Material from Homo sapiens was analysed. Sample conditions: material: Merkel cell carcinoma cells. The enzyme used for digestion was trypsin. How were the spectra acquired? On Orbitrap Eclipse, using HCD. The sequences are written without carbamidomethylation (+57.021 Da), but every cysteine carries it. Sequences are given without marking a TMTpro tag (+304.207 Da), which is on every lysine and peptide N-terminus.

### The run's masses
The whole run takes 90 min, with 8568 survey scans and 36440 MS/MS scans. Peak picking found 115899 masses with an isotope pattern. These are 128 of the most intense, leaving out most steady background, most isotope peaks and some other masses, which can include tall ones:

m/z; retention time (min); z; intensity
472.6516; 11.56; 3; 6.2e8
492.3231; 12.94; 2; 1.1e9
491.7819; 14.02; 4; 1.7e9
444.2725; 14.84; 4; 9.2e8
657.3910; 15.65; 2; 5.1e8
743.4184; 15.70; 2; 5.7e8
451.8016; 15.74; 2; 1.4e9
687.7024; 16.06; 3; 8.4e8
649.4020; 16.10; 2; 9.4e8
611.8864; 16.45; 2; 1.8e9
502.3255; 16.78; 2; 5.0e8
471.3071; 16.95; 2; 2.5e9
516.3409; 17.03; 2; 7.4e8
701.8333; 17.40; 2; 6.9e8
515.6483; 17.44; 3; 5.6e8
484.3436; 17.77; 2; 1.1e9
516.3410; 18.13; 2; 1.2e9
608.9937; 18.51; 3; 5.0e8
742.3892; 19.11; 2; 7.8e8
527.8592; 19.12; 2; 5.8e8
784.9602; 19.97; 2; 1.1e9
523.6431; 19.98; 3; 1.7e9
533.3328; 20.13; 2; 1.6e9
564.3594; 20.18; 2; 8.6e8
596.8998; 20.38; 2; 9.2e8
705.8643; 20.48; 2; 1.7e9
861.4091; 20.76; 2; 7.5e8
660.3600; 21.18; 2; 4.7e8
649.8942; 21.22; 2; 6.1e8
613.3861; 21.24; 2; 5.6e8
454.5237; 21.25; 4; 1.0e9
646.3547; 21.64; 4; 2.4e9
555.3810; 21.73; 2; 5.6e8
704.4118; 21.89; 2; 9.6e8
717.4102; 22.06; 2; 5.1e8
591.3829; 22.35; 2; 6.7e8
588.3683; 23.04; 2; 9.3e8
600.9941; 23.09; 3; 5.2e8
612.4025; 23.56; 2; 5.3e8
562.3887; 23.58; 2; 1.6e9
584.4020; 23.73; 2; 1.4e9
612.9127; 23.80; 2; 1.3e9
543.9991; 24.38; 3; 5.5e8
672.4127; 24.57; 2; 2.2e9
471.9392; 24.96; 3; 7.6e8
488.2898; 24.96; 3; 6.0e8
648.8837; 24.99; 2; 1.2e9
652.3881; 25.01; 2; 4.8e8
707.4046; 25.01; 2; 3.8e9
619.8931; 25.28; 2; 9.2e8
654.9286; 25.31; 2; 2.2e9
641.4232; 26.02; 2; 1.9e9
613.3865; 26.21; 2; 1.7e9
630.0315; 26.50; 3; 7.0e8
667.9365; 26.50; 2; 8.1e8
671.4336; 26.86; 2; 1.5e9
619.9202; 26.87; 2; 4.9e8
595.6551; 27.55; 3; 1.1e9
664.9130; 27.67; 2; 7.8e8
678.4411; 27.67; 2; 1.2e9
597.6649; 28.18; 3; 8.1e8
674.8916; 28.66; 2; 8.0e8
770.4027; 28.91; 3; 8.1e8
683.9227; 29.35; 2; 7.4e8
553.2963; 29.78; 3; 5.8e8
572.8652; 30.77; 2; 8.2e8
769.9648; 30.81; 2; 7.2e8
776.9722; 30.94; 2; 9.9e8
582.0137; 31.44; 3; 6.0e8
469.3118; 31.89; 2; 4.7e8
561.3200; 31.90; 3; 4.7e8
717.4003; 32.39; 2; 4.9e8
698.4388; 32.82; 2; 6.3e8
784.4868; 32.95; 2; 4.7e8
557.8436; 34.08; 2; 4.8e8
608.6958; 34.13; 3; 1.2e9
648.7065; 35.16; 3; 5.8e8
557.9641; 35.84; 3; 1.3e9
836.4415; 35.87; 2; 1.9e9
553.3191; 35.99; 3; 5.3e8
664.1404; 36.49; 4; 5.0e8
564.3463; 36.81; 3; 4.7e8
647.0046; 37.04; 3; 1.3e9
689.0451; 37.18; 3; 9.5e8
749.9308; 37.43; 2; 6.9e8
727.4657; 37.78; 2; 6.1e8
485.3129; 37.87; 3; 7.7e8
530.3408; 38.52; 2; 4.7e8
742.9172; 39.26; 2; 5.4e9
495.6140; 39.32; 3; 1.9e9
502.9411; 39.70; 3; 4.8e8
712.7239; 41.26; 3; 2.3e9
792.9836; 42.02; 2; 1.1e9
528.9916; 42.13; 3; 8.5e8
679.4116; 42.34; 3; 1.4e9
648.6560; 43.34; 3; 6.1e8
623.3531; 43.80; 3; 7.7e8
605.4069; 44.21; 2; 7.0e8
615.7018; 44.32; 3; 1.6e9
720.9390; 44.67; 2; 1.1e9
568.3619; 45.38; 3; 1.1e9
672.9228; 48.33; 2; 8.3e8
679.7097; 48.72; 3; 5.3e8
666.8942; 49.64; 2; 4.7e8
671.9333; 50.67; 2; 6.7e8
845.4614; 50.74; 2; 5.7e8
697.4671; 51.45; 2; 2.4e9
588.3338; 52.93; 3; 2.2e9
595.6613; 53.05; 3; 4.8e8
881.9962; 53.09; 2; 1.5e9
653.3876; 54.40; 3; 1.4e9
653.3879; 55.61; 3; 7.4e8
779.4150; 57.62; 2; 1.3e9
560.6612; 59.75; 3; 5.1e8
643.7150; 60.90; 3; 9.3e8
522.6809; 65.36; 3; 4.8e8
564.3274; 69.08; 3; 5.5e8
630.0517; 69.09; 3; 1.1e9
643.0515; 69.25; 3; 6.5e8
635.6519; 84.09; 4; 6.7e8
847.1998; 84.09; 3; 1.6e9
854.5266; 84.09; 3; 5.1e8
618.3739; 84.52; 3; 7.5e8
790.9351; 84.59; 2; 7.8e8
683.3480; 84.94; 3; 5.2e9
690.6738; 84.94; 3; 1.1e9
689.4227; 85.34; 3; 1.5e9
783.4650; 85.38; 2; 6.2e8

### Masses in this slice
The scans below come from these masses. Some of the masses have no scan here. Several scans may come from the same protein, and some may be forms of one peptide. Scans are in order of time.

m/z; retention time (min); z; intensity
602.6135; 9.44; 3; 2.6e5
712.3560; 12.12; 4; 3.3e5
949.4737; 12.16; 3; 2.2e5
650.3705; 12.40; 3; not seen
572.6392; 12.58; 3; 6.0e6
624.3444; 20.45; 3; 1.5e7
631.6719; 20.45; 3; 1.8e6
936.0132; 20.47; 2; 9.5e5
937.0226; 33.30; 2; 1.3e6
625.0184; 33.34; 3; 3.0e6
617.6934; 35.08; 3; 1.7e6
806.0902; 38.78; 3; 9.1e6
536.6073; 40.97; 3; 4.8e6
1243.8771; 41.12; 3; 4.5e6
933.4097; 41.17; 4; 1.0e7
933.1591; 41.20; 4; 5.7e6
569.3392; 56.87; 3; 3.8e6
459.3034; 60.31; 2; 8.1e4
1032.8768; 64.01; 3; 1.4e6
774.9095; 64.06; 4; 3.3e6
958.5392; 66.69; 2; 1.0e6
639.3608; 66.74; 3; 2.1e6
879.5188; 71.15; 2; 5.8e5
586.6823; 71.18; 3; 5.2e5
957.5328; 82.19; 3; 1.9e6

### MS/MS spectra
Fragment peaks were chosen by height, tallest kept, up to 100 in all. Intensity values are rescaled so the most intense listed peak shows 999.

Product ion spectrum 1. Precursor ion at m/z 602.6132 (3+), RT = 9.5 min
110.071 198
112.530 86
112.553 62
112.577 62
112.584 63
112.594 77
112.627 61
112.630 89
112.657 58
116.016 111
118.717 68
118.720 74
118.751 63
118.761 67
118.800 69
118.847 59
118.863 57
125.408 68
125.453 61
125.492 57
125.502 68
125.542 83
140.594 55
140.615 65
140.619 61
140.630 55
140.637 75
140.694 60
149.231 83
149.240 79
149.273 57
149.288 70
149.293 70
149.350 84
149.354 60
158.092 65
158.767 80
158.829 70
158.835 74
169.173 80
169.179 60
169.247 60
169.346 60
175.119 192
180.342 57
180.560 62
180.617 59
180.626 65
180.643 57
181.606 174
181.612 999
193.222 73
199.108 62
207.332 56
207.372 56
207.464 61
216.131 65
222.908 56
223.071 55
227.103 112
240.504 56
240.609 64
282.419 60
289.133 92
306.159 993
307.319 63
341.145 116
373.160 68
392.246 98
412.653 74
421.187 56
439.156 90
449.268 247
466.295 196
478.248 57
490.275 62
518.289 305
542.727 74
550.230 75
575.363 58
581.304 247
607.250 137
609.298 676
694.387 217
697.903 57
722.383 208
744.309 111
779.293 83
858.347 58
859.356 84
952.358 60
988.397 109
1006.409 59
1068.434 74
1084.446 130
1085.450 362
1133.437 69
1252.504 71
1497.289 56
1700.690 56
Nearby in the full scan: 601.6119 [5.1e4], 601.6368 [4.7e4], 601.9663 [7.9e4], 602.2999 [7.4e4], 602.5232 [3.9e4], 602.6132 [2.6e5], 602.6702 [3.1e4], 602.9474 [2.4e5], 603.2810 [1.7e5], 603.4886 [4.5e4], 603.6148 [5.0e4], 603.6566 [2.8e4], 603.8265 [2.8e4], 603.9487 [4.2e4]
Proposed sequence: SGCIPENHGEDMR
Conf.: almost certain
Other possibilities: none
Fragment assignments:
Imm-H	110.071
y1-NH3	158.092
y1	175.119
y2-NH3	289.133
y2	306.159
int(PEN)	341.145
b1	392.246
y3	421.187
int(HGED)	439.156
b2	449.268
y9(2+)	542.727
y4	550.230
a3	581.304
y5	607.250
b3	609.298
a4	694.387
b4	722.383
y6	744.309
y7	858.347
y9	1084.446

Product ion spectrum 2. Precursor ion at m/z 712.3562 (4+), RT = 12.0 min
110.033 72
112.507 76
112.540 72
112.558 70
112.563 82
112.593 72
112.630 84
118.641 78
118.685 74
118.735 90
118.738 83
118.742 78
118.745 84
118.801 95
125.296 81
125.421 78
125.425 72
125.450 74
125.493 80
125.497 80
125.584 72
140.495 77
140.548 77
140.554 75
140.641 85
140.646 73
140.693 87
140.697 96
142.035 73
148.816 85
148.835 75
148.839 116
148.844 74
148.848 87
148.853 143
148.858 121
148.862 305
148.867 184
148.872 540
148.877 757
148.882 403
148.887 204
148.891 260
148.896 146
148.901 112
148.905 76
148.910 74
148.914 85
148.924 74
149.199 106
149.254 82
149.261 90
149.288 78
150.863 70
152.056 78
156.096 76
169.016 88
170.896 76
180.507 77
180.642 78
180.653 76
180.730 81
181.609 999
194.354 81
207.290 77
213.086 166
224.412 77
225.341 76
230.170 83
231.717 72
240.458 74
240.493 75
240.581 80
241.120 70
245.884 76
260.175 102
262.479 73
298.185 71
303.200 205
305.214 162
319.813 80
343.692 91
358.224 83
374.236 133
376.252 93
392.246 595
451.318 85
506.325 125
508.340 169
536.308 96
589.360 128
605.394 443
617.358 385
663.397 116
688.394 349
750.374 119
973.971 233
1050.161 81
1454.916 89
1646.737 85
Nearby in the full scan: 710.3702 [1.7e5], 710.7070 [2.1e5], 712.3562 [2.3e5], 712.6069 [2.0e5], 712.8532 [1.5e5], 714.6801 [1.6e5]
Proposed sequence: SPQAPDPEEEENRDSQQPGK
Conf.: highly likely
Other possibilities: none
Fragment assignments:
y3(2+)	303.200
intact tag	305.214
b1	392.246
y1	451.318
y2	508.340
a3	589.360
y3	605.394
b3	617.358
b4	688.394
y14(2+)	973.971

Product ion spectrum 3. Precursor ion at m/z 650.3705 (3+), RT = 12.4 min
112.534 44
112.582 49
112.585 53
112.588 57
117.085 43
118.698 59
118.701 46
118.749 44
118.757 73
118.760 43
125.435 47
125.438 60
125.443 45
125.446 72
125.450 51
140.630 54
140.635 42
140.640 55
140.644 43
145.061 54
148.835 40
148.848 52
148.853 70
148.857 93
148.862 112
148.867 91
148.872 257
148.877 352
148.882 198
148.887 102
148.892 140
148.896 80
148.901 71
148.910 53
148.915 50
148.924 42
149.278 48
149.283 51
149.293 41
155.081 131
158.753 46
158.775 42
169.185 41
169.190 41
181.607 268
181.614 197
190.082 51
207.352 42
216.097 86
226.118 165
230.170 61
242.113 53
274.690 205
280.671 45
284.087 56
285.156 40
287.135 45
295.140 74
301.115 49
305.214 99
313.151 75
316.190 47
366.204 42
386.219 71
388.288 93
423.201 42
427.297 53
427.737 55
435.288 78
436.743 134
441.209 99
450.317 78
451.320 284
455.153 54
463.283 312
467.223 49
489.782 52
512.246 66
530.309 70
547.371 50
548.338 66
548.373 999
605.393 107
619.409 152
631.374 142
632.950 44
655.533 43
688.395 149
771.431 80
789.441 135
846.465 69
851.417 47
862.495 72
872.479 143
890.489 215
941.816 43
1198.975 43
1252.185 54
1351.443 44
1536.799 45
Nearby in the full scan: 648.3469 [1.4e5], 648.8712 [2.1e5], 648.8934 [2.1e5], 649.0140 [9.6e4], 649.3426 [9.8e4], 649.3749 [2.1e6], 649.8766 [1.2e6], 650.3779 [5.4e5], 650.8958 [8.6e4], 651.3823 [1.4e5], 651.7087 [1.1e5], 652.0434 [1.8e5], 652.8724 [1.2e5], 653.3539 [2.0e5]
Proposed sequence: GTPAGTTPGASQAPK
Conf.: almost certain
Other possibilities: none
Fragment assignments:
int(GAS)	216.097
int(PAG)	226.118
y2(2+)	274.690
int(ASQ)	287.135
intact tag	305.214
int(PGAS)	313.151
a2	435.288
int(PGASQ)	441.209
y1	451.320
b2	463.283
int(PGASQA)	512.246
y8(2+)	530.309
y2	548.373
y3	619.409
b4	631.374
b5	688.395
b6-H2O	771.431
b6	789.441
a7	862.495
b7-H2O	872.479
b7	890.489

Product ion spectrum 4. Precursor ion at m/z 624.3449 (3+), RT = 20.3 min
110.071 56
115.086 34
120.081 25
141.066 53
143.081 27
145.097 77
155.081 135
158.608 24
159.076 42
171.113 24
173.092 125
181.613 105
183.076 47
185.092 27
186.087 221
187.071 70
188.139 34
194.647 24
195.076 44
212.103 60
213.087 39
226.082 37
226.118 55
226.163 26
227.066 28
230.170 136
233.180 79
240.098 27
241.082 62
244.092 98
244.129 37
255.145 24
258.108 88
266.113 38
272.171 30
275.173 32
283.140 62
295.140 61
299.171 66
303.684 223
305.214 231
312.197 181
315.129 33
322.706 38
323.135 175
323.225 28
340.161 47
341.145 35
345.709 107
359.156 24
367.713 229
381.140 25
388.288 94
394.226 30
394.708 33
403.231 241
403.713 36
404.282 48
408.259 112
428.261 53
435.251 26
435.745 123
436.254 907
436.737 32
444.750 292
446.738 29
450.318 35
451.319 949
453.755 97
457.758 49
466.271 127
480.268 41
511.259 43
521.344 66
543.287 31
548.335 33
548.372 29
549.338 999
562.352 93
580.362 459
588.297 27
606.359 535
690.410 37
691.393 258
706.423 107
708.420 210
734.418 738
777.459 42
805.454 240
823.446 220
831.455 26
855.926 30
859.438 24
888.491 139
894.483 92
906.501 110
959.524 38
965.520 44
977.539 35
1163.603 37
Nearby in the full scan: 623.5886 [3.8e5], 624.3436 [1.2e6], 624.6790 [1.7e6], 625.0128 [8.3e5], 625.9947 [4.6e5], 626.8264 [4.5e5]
Proposed sequence: MIGQATAADQEK
Conf.: almost certain
Other possibilities: none
Fragment assignments:
int(AA-CO)	115.086
int(AA)	143.081
int(AT-CO)	145.097
int(AT-H2O)	155.081
int(AD-CO)	159.076
int(IG)	171.113
int(AT)	173.092
int(GQ)	186.087
int(AD)	187.071
int(ATA-H2O)	226.118
y1(2+)	226.163
int(QE-H2O)	240.098
int(DQ)	244.092
int(ATA)	244.129
int(QE)	258.108
int(IGQ)	299.171
intact tag	305.214
int(ADQ)	315.129
y3-H2O(2+)	345.709
int(TAAD)	359.156
y4-NH3(2+)	403.713
a1	408.259
b1	436.254
y1	451.319
a2	521.344
b2	549.338
y2-H2O	562.352
y2	580.362
b3	606.359
y3-H2O	690.410
y3-NH3	691.393
a4	706.423
y3	708.420
b4	734.418
a5	777.459
b5	805.454
y4	823.446
b6-H2O	888.491
y5	894.483
b6	906.501
b7-H2O	959.524
y6	965.520
b7	977.539
b9	1163.603

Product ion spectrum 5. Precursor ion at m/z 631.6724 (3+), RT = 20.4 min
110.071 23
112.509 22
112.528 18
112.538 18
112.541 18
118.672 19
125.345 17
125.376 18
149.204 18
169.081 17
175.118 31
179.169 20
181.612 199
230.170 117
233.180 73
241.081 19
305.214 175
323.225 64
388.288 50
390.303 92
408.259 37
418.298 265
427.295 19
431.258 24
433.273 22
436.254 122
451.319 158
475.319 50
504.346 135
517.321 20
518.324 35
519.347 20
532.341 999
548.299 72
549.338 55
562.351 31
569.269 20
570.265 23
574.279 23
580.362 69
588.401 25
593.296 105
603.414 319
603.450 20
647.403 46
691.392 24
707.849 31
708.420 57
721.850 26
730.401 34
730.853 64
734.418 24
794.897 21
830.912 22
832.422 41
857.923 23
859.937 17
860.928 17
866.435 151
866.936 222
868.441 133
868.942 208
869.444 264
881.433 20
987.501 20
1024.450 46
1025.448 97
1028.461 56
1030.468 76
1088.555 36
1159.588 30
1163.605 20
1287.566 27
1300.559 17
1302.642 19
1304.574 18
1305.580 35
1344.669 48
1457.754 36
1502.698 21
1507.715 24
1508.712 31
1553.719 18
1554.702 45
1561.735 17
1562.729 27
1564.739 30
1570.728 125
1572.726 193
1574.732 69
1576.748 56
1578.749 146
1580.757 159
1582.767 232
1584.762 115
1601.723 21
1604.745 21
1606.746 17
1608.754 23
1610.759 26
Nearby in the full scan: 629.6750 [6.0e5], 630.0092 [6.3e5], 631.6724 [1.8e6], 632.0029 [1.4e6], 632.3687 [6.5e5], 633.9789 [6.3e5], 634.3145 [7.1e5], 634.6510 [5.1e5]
Proposed sequence: MIGQATAADQEK with a sodium ion in place of a proton (+21.982 Da) (unlocalised)
Conf.: about even
Other possibilities: none
Fragment assignments:
intact tag	305.214
a1	408.259
b1	436.254
y1	451.319
b2	549.338
y2-H2O	562.351
y2	580.362
y3-NH3	691.392
y3	708.420
b4	734.418
y6	987.501
y7	1088.555
y8	1159.588
y10	1344.669
y11	1457.754

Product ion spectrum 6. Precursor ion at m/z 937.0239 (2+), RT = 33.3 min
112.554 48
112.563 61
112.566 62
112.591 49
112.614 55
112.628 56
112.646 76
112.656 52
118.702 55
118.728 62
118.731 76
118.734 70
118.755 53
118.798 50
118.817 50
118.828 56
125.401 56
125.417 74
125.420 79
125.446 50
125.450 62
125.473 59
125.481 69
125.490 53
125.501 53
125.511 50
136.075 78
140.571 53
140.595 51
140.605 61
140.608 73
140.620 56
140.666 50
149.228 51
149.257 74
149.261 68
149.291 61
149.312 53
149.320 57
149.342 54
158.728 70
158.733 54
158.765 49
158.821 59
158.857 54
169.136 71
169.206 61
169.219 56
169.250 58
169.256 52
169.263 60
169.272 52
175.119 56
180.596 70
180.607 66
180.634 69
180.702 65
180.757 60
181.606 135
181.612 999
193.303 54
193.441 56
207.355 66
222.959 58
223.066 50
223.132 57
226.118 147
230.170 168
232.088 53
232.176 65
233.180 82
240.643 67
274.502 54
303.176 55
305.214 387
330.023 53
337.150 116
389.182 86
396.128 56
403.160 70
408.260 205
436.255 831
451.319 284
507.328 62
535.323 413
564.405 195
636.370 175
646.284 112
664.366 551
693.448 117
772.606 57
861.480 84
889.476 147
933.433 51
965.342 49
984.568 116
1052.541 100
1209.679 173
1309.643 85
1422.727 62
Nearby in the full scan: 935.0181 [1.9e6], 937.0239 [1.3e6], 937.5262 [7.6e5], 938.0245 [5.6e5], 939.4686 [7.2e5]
Proposed sequence: MVEPQYQELK
Conf.: almost certain
Other possibilities: none
Fragment assignments:
Imm-Y	136.075
intact tag	305.214
int(PQY)	389.182
a1	408.260
b1	436.255
y1	451.319
a2	507.328
b2	535.323
y2	564.405
a3	636.370
int(PQYQE)	646.284
b3	664.366
y3	693.448
a5	861.480
b5	889.476
y5	984.568
b6	1052.541
y7	1209.679
b8	1309.643
b9	1422.727

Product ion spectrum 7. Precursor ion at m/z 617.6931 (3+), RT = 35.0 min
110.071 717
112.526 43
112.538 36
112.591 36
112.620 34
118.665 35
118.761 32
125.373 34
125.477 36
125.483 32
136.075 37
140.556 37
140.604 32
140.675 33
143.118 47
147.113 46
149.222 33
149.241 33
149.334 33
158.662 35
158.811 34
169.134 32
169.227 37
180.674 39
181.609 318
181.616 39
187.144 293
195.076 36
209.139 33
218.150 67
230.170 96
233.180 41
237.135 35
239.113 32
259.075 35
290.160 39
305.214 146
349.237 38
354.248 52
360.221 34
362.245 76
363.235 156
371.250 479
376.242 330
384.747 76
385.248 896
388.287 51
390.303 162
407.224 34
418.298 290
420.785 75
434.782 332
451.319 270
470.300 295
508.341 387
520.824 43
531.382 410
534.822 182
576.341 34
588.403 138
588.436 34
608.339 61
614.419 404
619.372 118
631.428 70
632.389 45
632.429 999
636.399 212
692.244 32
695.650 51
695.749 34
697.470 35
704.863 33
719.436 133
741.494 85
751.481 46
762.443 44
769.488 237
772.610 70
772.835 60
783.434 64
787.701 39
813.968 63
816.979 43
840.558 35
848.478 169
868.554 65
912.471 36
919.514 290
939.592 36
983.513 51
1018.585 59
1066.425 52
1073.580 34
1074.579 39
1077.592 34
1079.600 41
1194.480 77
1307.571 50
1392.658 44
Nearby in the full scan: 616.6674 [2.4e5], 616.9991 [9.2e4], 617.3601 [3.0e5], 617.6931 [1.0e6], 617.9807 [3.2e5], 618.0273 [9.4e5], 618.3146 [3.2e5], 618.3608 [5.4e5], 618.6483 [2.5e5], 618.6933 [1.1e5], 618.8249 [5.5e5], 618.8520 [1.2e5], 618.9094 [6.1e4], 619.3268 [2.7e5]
Proposed sequence: ILTHVAEM(+15.99)QGK
Conf.: almost certain
Other possibilities: none
Fragment assignments:
Imm-H	110.071
int(HV-CO)	209.139
int(HV)	237.135
int(TH)	239.113
intact tag	305.214
b4-H2O(2+)	376.242
b4(2+)	385.248
a1	390.303
b1	418.298
b5(2+)	434.782
y1	451.319
b6(2+)	470.300
y2	508.341
b2	531.382
b7(2+)	534.822
b8(2+)	608.339
b3-H2O	614.419
y3-NH3	619.372
b3	632.429
y3	636.399
y4-CH4SO	719.436
a4	741.494
b4-H2O	751.481
b4	769.488
y4	783.434
a5	840.558
y5-CH4SO	848.478
b5	868.554
y5	912.471
y6-CH4SO	919.514
b6	939.592
y6	983.513
y7-CH4SO	1018.585

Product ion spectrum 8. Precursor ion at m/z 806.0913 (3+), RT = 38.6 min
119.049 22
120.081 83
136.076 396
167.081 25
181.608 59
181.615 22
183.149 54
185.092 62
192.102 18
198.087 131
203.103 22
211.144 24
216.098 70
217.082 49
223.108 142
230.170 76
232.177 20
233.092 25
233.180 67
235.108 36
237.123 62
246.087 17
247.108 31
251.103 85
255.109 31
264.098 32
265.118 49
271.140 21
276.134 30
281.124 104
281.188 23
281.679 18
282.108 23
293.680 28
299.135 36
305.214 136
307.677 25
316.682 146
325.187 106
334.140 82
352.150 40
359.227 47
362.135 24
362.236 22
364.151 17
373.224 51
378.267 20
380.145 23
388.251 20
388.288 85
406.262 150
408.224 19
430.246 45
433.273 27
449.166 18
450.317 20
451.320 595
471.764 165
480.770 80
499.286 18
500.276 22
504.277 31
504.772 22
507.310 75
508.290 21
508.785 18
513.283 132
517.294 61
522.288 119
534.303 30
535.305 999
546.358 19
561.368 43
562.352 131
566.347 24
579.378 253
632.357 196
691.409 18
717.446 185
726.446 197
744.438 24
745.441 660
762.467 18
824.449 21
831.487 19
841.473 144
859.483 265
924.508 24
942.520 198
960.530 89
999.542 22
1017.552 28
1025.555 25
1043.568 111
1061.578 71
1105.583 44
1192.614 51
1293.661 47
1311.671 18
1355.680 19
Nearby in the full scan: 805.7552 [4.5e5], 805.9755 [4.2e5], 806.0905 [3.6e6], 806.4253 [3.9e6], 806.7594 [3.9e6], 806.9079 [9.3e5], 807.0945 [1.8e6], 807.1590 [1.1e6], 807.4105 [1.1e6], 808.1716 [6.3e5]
Proposed sequence: TEPINTTYSYTDFQK
Conf.: almost certain
Other possibilities: none
Fragment assignments:
Imm-F	120.081
Imm-Y	136.076
int(PI-CO)	183.149
int(TT-H2O)	185.092
int(NT-H2O)	198.087
int(TT)	203.103
int(PI)	211.144
int(NT)	216.098
int(TD)	217.082
int(YS-CO)	223.108
int(YS-H2O)	233.092
int(TY-CO)	237.123
int(TY-H2O)	247.108
int(YS)	251.103
int(TY)	265.118
int(FQ)	276.134
y2-NH3(2+)	281.679
intact tag	305.214
int(PIN)	325.187
int(TYS-H2O)	334.140
int(TYS)	352.150
int(YTD-H2O)	362.135
int(TDF)	364.151
a1	378.267
int(YTD)	380.145
b1	406.262
y1	451.320
y5(2+)	471.764
a2	507.310
b2-H2O	517.294
b2	535.305
y2-H2O	561.368
y2-NH3	562.352
y2	579.378
b3	632.357
a4	717.446
y3	726.446
b4	745.441
y4-NH3	824.449
a5	831.487
y4	841.473
b5	859.483
y5-H2O	924.508
y5	942.520
b6	960.530
b7-H2O	1043.568
b7	1061.578
y6	1105.583
y7	1192.614
b9-H2O	1293.661
b9	1311.671
y8	1355.680

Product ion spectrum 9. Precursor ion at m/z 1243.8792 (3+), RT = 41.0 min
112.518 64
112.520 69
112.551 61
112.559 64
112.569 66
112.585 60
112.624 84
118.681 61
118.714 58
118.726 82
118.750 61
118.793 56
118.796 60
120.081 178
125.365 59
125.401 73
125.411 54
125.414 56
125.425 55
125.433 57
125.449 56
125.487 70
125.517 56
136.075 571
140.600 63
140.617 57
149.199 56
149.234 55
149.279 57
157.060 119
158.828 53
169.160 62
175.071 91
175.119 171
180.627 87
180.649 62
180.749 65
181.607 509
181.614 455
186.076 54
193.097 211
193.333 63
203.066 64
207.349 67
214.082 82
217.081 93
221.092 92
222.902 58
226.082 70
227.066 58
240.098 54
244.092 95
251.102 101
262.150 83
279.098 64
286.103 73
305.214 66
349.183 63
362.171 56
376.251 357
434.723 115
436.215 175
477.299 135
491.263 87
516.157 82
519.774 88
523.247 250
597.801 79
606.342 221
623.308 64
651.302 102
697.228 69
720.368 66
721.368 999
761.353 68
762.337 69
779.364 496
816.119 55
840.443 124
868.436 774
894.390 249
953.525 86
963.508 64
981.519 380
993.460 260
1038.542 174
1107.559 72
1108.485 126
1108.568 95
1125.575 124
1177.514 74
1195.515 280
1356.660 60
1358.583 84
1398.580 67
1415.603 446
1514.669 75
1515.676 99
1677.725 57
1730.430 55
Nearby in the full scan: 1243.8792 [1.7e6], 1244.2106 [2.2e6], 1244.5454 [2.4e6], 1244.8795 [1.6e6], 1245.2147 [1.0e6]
Proposed sequence: ATEDFLGSSSGYSSEDDYVGYSDVDQQSSSSR
Conf.: almost certain
Other possibilities: none
Fragment assignments:
Imm-F	120.081
Imm-Y	136.075
int(SS-H2O)	157.060
int(SS)	175.071
y1	175.119
int(GY-CO)	193.097
int(SD)	203.066
int(SE)	217.081
int(GY)	221.092
int(DQ)	244.092
int(YS)	251.102
y2	262.150
int(DY)	279.098
intact tag	305.214
y3	349.183
b1	376.251
y4	436.215
b2	477.299
y5	523.247
b3	606.342
y6	651.302
b4	721.368
y7-H2O	761.353
y7-NH3	762.337
y7	779.364
a5	840.443
b5	868.436
y8	894.390
a6	953.525
b6-H2O	963.508
b6	981.519
y9	993.460
b7	1038.542
b8-H2O	1107.559
y10	1108.485
b8-H2O iso1	1108.568
b8	1125.575
y11-H2O	1177.514
y11	1195.515
b11	1356.660
y12	1358.583
y13-NH3	1398.580
y13	1415.603
y14	1514.669
y14 iso1	1515.676
y15	1677.725

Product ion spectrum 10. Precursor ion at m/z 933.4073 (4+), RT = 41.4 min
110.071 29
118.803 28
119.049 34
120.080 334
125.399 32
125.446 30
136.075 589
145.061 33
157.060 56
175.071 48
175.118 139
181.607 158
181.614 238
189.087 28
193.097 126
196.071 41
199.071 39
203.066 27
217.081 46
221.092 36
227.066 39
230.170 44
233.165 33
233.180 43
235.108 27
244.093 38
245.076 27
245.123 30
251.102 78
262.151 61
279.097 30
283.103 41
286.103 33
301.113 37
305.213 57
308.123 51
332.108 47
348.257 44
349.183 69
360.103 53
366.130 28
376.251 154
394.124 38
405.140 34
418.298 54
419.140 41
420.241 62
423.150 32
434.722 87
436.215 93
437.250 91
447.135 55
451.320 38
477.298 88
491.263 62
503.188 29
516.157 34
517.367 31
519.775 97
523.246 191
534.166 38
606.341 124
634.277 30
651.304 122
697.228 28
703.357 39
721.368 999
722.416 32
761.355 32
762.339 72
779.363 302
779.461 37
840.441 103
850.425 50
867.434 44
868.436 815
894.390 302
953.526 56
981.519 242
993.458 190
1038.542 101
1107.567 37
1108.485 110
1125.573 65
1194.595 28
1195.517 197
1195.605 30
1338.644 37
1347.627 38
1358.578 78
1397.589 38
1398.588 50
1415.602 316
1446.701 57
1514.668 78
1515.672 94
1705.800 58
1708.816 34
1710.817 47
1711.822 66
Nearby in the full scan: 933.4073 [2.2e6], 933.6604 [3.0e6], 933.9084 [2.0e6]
Proposed sequence: ATEDFLGSSSGYSSEDDYVGYSDVDQQSSSSR as its M+1 isotope
Conf.: almost certain
Other possibilities: none
Fragment assignments:
Imm-F	120.080
Imm-Y	136.075
int(GS)	145.061
int(SS-H2O)	157.060
int(SS)	175.071
y1	175.118
int(SE-CO)	189.087
int(GY-CO)	193.097
int(SE-H2O)	199.071
int(SD)	203.066
int(SE)	217.081
int(GY)	221.092
int(ED-H2O)	227.066
int(DQ)	244.093
int(ED)	245.076
y2-NH3	245.123
int(YS)	251.102
y2	262.151
int(DY)	279.097
intact tag	305.213
int(SGY)	308.123
int(SED)	332.108
a1	348.257
y3	349.183
int(EDD)	360.103
int(YSD)	366.130
b1	376.251
int(DDY)	394.124
int(SSED)	419.140
int(GYSD)	423.150
y4	436.215
int(SEDD)	447.135
b2	477.298
y5	523.246
b3	606.341
y6-NH3	634.277
y6	651.304
b4-H2O	703.357
b4	721.368
y7-H2O	761.355
y7-NH3	762.339
y7	779.363
a5	840.441
b5-H2O	850.425
b5	868.436
y8	894.390
a6	953.526
b6	981.519
y9	993.458
b7	1038.542
b8-H2O	1107.567
y10	1108.485
b8	1125.573
b9-H2O	1194.595
y11	1195.517
b9-H2O iso1	1195.605
b11-H2O	1338.644
y12	1358.578
y13-H2O	1397.589
y13-H2O iso1	1398.588
y13	1415.602
y14	1514.668
y14 iso1	1515.672

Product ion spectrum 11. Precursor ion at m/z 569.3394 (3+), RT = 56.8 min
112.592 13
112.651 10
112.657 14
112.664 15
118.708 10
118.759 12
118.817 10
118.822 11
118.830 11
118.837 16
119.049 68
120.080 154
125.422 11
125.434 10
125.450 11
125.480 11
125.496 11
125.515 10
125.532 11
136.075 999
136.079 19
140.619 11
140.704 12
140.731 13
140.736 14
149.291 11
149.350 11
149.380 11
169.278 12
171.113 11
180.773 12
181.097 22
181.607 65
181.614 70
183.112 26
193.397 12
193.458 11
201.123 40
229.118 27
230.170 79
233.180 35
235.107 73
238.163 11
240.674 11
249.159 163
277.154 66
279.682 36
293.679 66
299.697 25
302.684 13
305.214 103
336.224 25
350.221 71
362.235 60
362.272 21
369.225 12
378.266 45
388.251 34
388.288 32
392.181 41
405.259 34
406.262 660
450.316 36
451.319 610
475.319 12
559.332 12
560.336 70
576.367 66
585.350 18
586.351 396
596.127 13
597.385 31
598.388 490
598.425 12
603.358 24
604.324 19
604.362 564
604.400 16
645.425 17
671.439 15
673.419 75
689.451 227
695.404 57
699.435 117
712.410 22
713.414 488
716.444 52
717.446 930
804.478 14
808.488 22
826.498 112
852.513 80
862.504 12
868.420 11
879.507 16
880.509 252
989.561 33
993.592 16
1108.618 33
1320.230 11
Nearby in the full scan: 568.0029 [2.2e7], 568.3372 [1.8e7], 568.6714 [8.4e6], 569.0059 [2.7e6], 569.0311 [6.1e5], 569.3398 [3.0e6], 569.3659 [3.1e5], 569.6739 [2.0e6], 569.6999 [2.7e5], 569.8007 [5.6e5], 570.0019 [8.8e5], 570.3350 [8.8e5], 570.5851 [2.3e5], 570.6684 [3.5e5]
Proposed sequence: TPTLYLDFK
Conf.: almost certain
Other possibilities: none
Fragment assignments:
Imm-F	120.080
Imm-Y	136.075
int(LD-CO)	201.123
int(LD)	229.118
int(LY-CO)	249.159
int(LY)	277.154
y2(2+)	299.697
intact tag	305.214
a1	378.266
int(YLD)	392.181
b1	406.262
y1	451.319
a2	475.319
a3	576.367
b3-H2O	586.351
y2	598.388
b3	604.362
a4	689.451
y3-H2O	695.404
b4-H2O	699.435
y3	713.414
b4	717.446
y4-H2O	808.488
y4	826.498
a5	852.513
b5-H2O	862.504
b5	880.509
y5	989.561
b6	993.592
b7	1108.618

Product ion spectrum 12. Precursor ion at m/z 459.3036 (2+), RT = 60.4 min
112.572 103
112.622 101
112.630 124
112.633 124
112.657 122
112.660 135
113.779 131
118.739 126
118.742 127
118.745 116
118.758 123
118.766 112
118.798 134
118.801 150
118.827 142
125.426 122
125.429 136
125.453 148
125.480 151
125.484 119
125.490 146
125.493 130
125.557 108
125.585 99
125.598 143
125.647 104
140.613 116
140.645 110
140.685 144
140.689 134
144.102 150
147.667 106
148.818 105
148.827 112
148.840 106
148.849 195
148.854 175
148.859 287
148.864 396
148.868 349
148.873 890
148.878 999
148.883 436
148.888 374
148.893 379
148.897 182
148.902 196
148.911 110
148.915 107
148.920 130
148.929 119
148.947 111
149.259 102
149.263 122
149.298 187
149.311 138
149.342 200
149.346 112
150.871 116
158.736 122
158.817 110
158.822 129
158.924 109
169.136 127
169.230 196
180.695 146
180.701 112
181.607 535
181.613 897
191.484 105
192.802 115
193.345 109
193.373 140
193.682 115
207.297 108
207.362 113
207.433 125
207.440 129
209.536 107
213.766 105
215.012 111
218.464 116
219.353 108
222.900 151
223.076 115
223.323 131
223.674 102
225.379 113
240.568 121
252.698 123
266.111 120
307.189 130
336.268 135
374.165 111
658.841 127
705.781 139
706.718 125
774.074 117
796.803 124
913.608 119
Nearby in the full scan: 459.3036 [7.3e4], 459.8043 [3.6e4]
Proposed sequence: no reliable match

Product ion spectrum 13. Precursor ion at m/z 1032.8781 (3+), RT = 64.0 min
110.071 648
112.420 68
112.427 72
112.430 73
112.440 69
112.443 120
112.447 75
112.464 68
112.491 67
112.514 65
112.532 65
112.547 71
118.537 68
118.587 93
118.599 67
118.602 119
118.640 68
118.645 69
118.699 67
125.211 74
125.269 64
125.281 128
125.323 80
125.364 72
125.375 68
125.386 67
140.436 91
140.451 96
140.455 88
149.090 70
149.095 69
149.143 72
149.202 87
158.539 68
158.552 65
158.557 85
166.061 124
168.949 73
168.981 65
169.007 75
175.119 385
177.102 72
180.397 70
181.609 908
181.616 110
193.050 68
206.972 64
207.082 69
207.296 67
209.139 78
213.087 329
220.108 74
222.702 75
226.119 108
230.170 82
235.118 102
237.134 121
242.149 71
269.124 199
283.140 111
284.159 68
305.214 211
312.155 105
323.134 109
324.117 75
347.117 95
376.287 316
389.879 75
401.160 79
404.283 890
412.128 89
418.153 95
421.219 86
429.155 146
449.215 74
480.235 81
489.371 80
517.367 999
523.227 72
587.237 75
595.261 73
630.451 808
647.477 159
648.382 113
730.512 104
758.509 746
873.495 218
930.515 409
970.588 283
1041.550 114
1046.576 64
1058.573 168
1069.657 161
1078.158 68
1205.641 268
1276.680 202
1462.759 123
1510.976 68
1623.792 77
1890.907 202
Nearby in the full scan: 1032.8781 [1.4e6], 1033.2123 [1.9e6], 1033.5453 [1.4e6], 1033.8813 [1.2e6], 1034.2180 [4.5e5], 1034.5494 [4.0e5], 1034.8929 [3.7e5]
Proposed sequence: VILQPDVHPGNCWAFQGPQGFAVVR
Conf.: almost certain
Other possibilities: none
Fragment assignments:
Imm-H	110.071
y1	175.119
int(VH-CO)	209.139
int(PD)	213.087
int(QP)	226.119
int(HP)	235.118
int(VH)	237.134
int(LQ)	242.149
int(PGN)	269.124
int(QGP)	283.140
intact tag	305.214
int(PDV)	312.155
int(CW)	347.117
a1	376.287
b1	404.283
int(CWA)	418.153
int(PGNC)	429.155
int(PDVH)	449.215
a2	489.371
b2	517.367
b3	630.451
y6	648.382
a4	730.512
b4	758.509
y8	873.495
y9	930.515
b6	970.588
y10-NH3	1041.550
y10	1058.573
b7	1069.657
y11	1205.641
y12	1276.680
y13	1462.759
y17	1890.907

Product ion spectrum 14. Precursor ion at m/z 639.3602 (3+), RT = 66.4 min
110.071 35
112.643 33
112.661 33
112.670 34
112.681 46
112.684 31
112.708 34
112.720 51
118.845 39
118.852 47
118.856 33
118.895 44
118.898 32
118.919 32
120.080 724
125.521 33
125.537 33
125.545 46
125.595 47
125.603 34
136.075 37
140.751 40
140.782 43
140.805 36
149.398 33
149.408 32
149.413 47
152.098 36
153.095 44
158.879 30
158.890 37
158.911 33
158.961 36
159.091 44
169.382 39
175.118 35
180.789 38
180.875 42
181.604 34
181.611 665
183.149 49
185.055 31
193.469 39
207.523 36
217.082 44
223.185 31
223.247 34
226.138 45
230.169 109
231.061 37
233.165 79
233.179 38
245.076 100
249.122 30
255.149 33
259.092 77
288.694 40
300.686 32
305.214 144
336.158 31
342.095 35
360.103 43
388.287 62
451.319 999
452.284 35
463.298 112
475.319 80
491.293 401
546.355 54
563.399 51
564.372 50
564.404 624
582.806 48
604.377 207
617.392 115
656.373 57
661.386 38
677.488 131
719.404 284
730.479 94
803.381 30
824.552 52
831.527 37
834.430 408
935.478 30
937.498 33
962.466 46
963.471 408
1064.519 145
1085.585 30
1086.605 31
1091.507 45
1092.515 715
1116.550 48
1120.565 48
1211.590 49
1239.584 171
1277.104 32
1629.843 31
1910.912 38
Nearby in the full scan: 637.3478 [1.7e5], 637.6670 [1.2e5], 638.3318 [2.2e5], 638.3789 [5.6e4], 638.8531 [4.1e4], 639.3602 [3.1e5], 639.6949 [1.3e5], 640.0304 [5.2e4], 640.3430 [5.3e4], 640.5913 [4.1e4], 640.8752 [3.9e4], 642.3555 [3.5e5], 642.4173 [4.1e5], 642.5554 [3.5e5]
Proposed sequence: WIDDEEFLIK
Conf.: almost certain
Other possibilities: none
Fragment assignments:
Imm-F	120.080
Imm-W	159.091
int(DE-CO)	217.082
int(DD)	231.061
int(DE)	245.076
int(EE)	259.092
intact tag	305.214
int(DDE-H2O)	342.095
int(DDE)	360.103
y1	451.319
a1	463.298
b1	491.293
y2	564.404
b2	604.377
y3	677.488
b3	719.404
y4	824.552
b4	834.430
a5	935.478
b5	963.471
a6	1064.519
b6	1092.515
a7	1211.590
b7	1239.584

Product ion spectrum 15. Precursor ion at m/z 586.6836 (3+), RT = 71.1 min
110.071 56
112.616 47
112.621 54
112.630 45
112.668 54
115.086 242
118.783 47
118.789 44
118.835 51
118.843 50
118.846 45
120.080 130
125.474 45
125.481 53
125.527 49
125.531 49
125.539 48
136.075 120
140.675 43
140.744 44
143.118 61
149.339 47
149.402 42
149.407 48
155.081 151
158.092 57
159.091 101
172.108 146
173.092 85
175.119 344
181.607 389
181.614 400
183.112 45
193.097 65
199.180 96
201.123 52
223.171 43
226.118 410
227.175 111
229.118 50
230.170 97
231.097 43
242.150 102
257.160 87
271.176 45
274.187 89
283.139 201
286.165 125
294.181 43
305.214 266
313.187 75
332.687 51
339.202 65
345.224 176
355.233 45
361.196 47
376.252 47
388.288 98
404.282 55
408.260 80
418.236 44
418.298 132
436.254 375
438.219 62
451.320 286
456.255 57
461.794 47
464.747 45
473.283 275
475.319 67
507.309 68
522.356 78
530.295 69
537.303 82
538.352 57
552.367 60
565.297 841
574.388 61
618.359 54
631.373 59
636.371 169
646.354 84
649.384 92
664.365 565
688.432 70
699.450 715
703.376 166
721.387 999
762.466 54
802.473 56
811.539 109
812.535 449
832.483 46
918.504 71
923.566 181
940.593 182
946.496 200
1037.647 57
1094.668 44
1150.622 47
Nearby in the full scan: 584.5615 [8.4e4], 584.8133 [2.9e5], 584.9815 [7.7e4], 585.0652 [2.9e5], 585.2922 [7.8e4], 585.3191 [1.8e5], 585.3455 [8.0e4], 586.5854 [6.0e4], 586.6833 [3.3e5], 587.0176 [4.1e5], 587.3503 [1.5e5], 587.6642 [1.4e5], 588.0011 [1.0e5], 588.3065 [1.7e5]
Proposed sequence: MEVGPQLLLQAVR
Conf.: almost certain
Other possibilities: none
Fragment assignments:
int(GP)	155.081
y1-NH3	158.092
y1	175.119
int(LL-CO)	199.180
int(EV-CO)	201.123
int(PQ)	226.118
int(LL)	227.175
int(EV)	229.118
int(QL)	242.150
y2-NH3	257.160
y2	274.187
int(GPQ)	283.139
intact tag	305.214
int(LQA)	313.187
int(PQL)	339.202
y3	345.224
int(QLL)	355.233
a1	408.260
b1	436.254
y4-NH3	456.255
y4	473.283
a2	537.303
b2	565.297
a3	636.371
b3-H2O	646.354
b3	664.365
y6	699.450
b4-H2O	703.376
b4	721.387
y7	812.535
a6	918.504
y8-NH3	923.566
y8	940.593
b6	946.496
y9	1037.647
y10	1094.668

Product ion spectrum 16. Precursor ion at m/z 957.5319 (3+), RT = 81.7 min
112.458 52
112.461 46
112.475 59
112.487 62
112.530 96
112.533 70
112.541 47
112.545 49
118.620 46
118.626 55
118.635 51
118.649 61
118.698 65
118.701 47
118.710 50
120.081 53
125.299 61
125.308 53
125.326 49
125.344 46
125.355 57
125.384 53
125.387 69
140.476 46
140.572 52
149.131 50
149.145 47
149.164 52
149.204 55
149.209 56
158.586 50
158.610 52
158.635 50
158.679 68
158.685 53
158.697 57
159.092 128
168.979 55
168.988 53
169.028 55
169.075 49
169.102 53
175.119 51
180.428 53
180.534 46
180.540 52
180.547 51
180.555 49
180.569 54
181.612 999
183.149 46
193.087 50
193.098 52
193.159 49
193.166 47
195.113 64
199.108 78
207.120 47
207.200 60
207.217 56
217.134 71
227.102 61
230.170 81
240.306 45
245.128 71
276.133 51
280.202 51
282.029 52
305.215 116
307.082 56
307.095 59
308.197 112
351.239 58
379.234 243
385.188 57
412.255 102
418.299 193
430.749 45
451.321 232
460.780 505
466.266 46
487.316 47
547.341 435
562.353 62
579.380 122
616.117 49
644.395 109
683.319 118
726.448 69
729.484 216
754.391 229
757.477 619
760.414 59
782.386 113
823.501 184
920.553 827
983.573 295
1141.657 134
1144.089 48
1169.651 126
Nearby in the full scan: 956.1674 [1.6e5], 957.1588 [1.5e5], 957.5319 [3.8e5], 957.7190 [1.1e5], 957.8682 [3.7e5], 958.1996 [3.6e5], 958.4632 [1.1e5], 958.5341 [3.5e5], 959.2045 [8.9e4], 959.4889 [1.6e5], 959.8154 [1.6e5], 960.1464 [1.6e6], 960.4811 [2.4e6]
Proposed sequence: LEPIPEWPPLASCGVPPFQK
Conf.: almost certain
Other possibilities: none
Fragment assignments:
Imm-F	120.081
Imm-W	159.092
intact tag	305.215
int(PIP)	308.197
int(PPLA)	379.234
y4(2+)	412.255
b1	418.299
y1	451.321
y5(2+)	460.780
int(PPLAS)	466.266
b2	547.341
y2-NH3	562.353
y2	579.380
b3	644.395
y3	726.448
a4	729.484
b4	757.477
y4	823.501
y5	920.553
b6	983.573
a7	1141.657
b7	1169.651

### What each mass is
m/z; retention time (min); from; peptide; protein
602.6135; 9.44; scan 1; SGCIPENHGEDMR; PUS1
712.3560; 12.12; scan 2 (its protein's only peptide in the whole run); SPQAPDPEEEENRDSQQPGK; FANCE (rests on one peptide)
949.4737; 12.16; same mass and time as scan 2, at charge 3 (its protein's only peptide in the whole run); SPQAPDPEEEENRDSQQPGK; FANCE (rests on one peptide)
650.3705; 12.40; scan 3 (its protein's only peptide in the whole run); GTPAGTTPGASQAPK; MISP (rests on one peptide)
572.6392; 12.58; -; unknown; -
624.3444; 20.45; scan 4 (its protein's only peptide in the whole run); MIGQATAADQEK; MLLT11 (rests on one peptide)
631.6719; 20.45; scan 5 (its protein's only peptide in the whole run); MIGQATAADQEK with a sodium ion in place of a proton (+21.982 Da); the site is not settled (only a guess); MLLT11, if the peptide is right (rests on one peptide)
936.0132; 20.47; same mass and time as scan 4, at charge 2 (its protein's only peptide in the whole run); MIGQATAADQEK; MLLT11 (rests on one peptide)
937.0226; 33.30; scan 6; MVEPQYQELK; PIR
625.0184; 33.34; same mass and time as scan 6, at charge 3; MVEPQYQELK; PIR
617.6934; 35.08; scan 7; ILTHVAEM(+15.99)QGK; SUN2
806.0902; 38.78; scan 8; TEPINTTYSYTDFQK; DCAF16
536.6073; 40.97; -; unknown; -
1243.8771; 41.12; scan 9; ATEDFLGSSSGYSSEDDYVGYSDVDQQSSSSR; SUN2
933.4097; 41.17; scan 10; ATEDFLGSSSGYSSEDDYVGYSDVDQQSSSSR as its M+1 isotope; SUN2
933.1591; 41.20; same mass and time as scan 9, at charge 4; ATEDFLGSSSGYSSEDDYVGYSDVDQQSSSSR; SUN2
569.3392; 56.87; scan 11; TPTLYLDFK; PIR
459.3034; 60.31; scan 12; unknown; -
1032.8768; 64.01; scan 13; VILQPDVHPGNCWAFQGPQGFAVVR; SUN2
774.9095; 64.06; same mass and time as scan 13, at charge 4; VILQPDVHPGNCWAFQGPQGFAVVR; SUN2
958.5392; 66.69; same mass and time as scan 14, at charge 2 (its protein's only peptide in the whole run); WIDDEEFLIK; PI4K2B (rests on one peptide)
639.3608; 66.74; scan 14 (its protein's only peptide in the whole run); WIDDEEFLIK; PI4K2B (rests on one peptide)
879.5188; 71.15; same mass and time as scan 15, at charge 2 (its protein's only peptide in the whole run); MEVGPQLLLQAVR; SLX4 (rests on one peptide)
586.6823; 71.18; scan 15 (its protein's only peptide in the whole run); MEVGPQLLLQAVR; SLX4 (rests on one peptide)
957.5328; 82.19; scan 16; LEPIPEWPPLASCGVPPFQK; DCAF16

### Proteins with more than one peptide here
- Scans 6 and 11: 2 peptides of Pirin (PIR, O00625). These scans cover residues 126-135 and 167-175 of its 290 residues.
- Scans 7, 9, 10 and 13: 3 peptides of SUN domain-containing protein 2 (SUN2, Q9UH99). These scans cover residues 123-154, 492-502 and 590-614 of its 717 residues.
- Scans 8 and 16: 2 peptides of DDB1- and CUL4-associated factor 16 (DCAF16, Q9NXF7). These scans cover residues 107-126 and 192-206 of its 216 residues.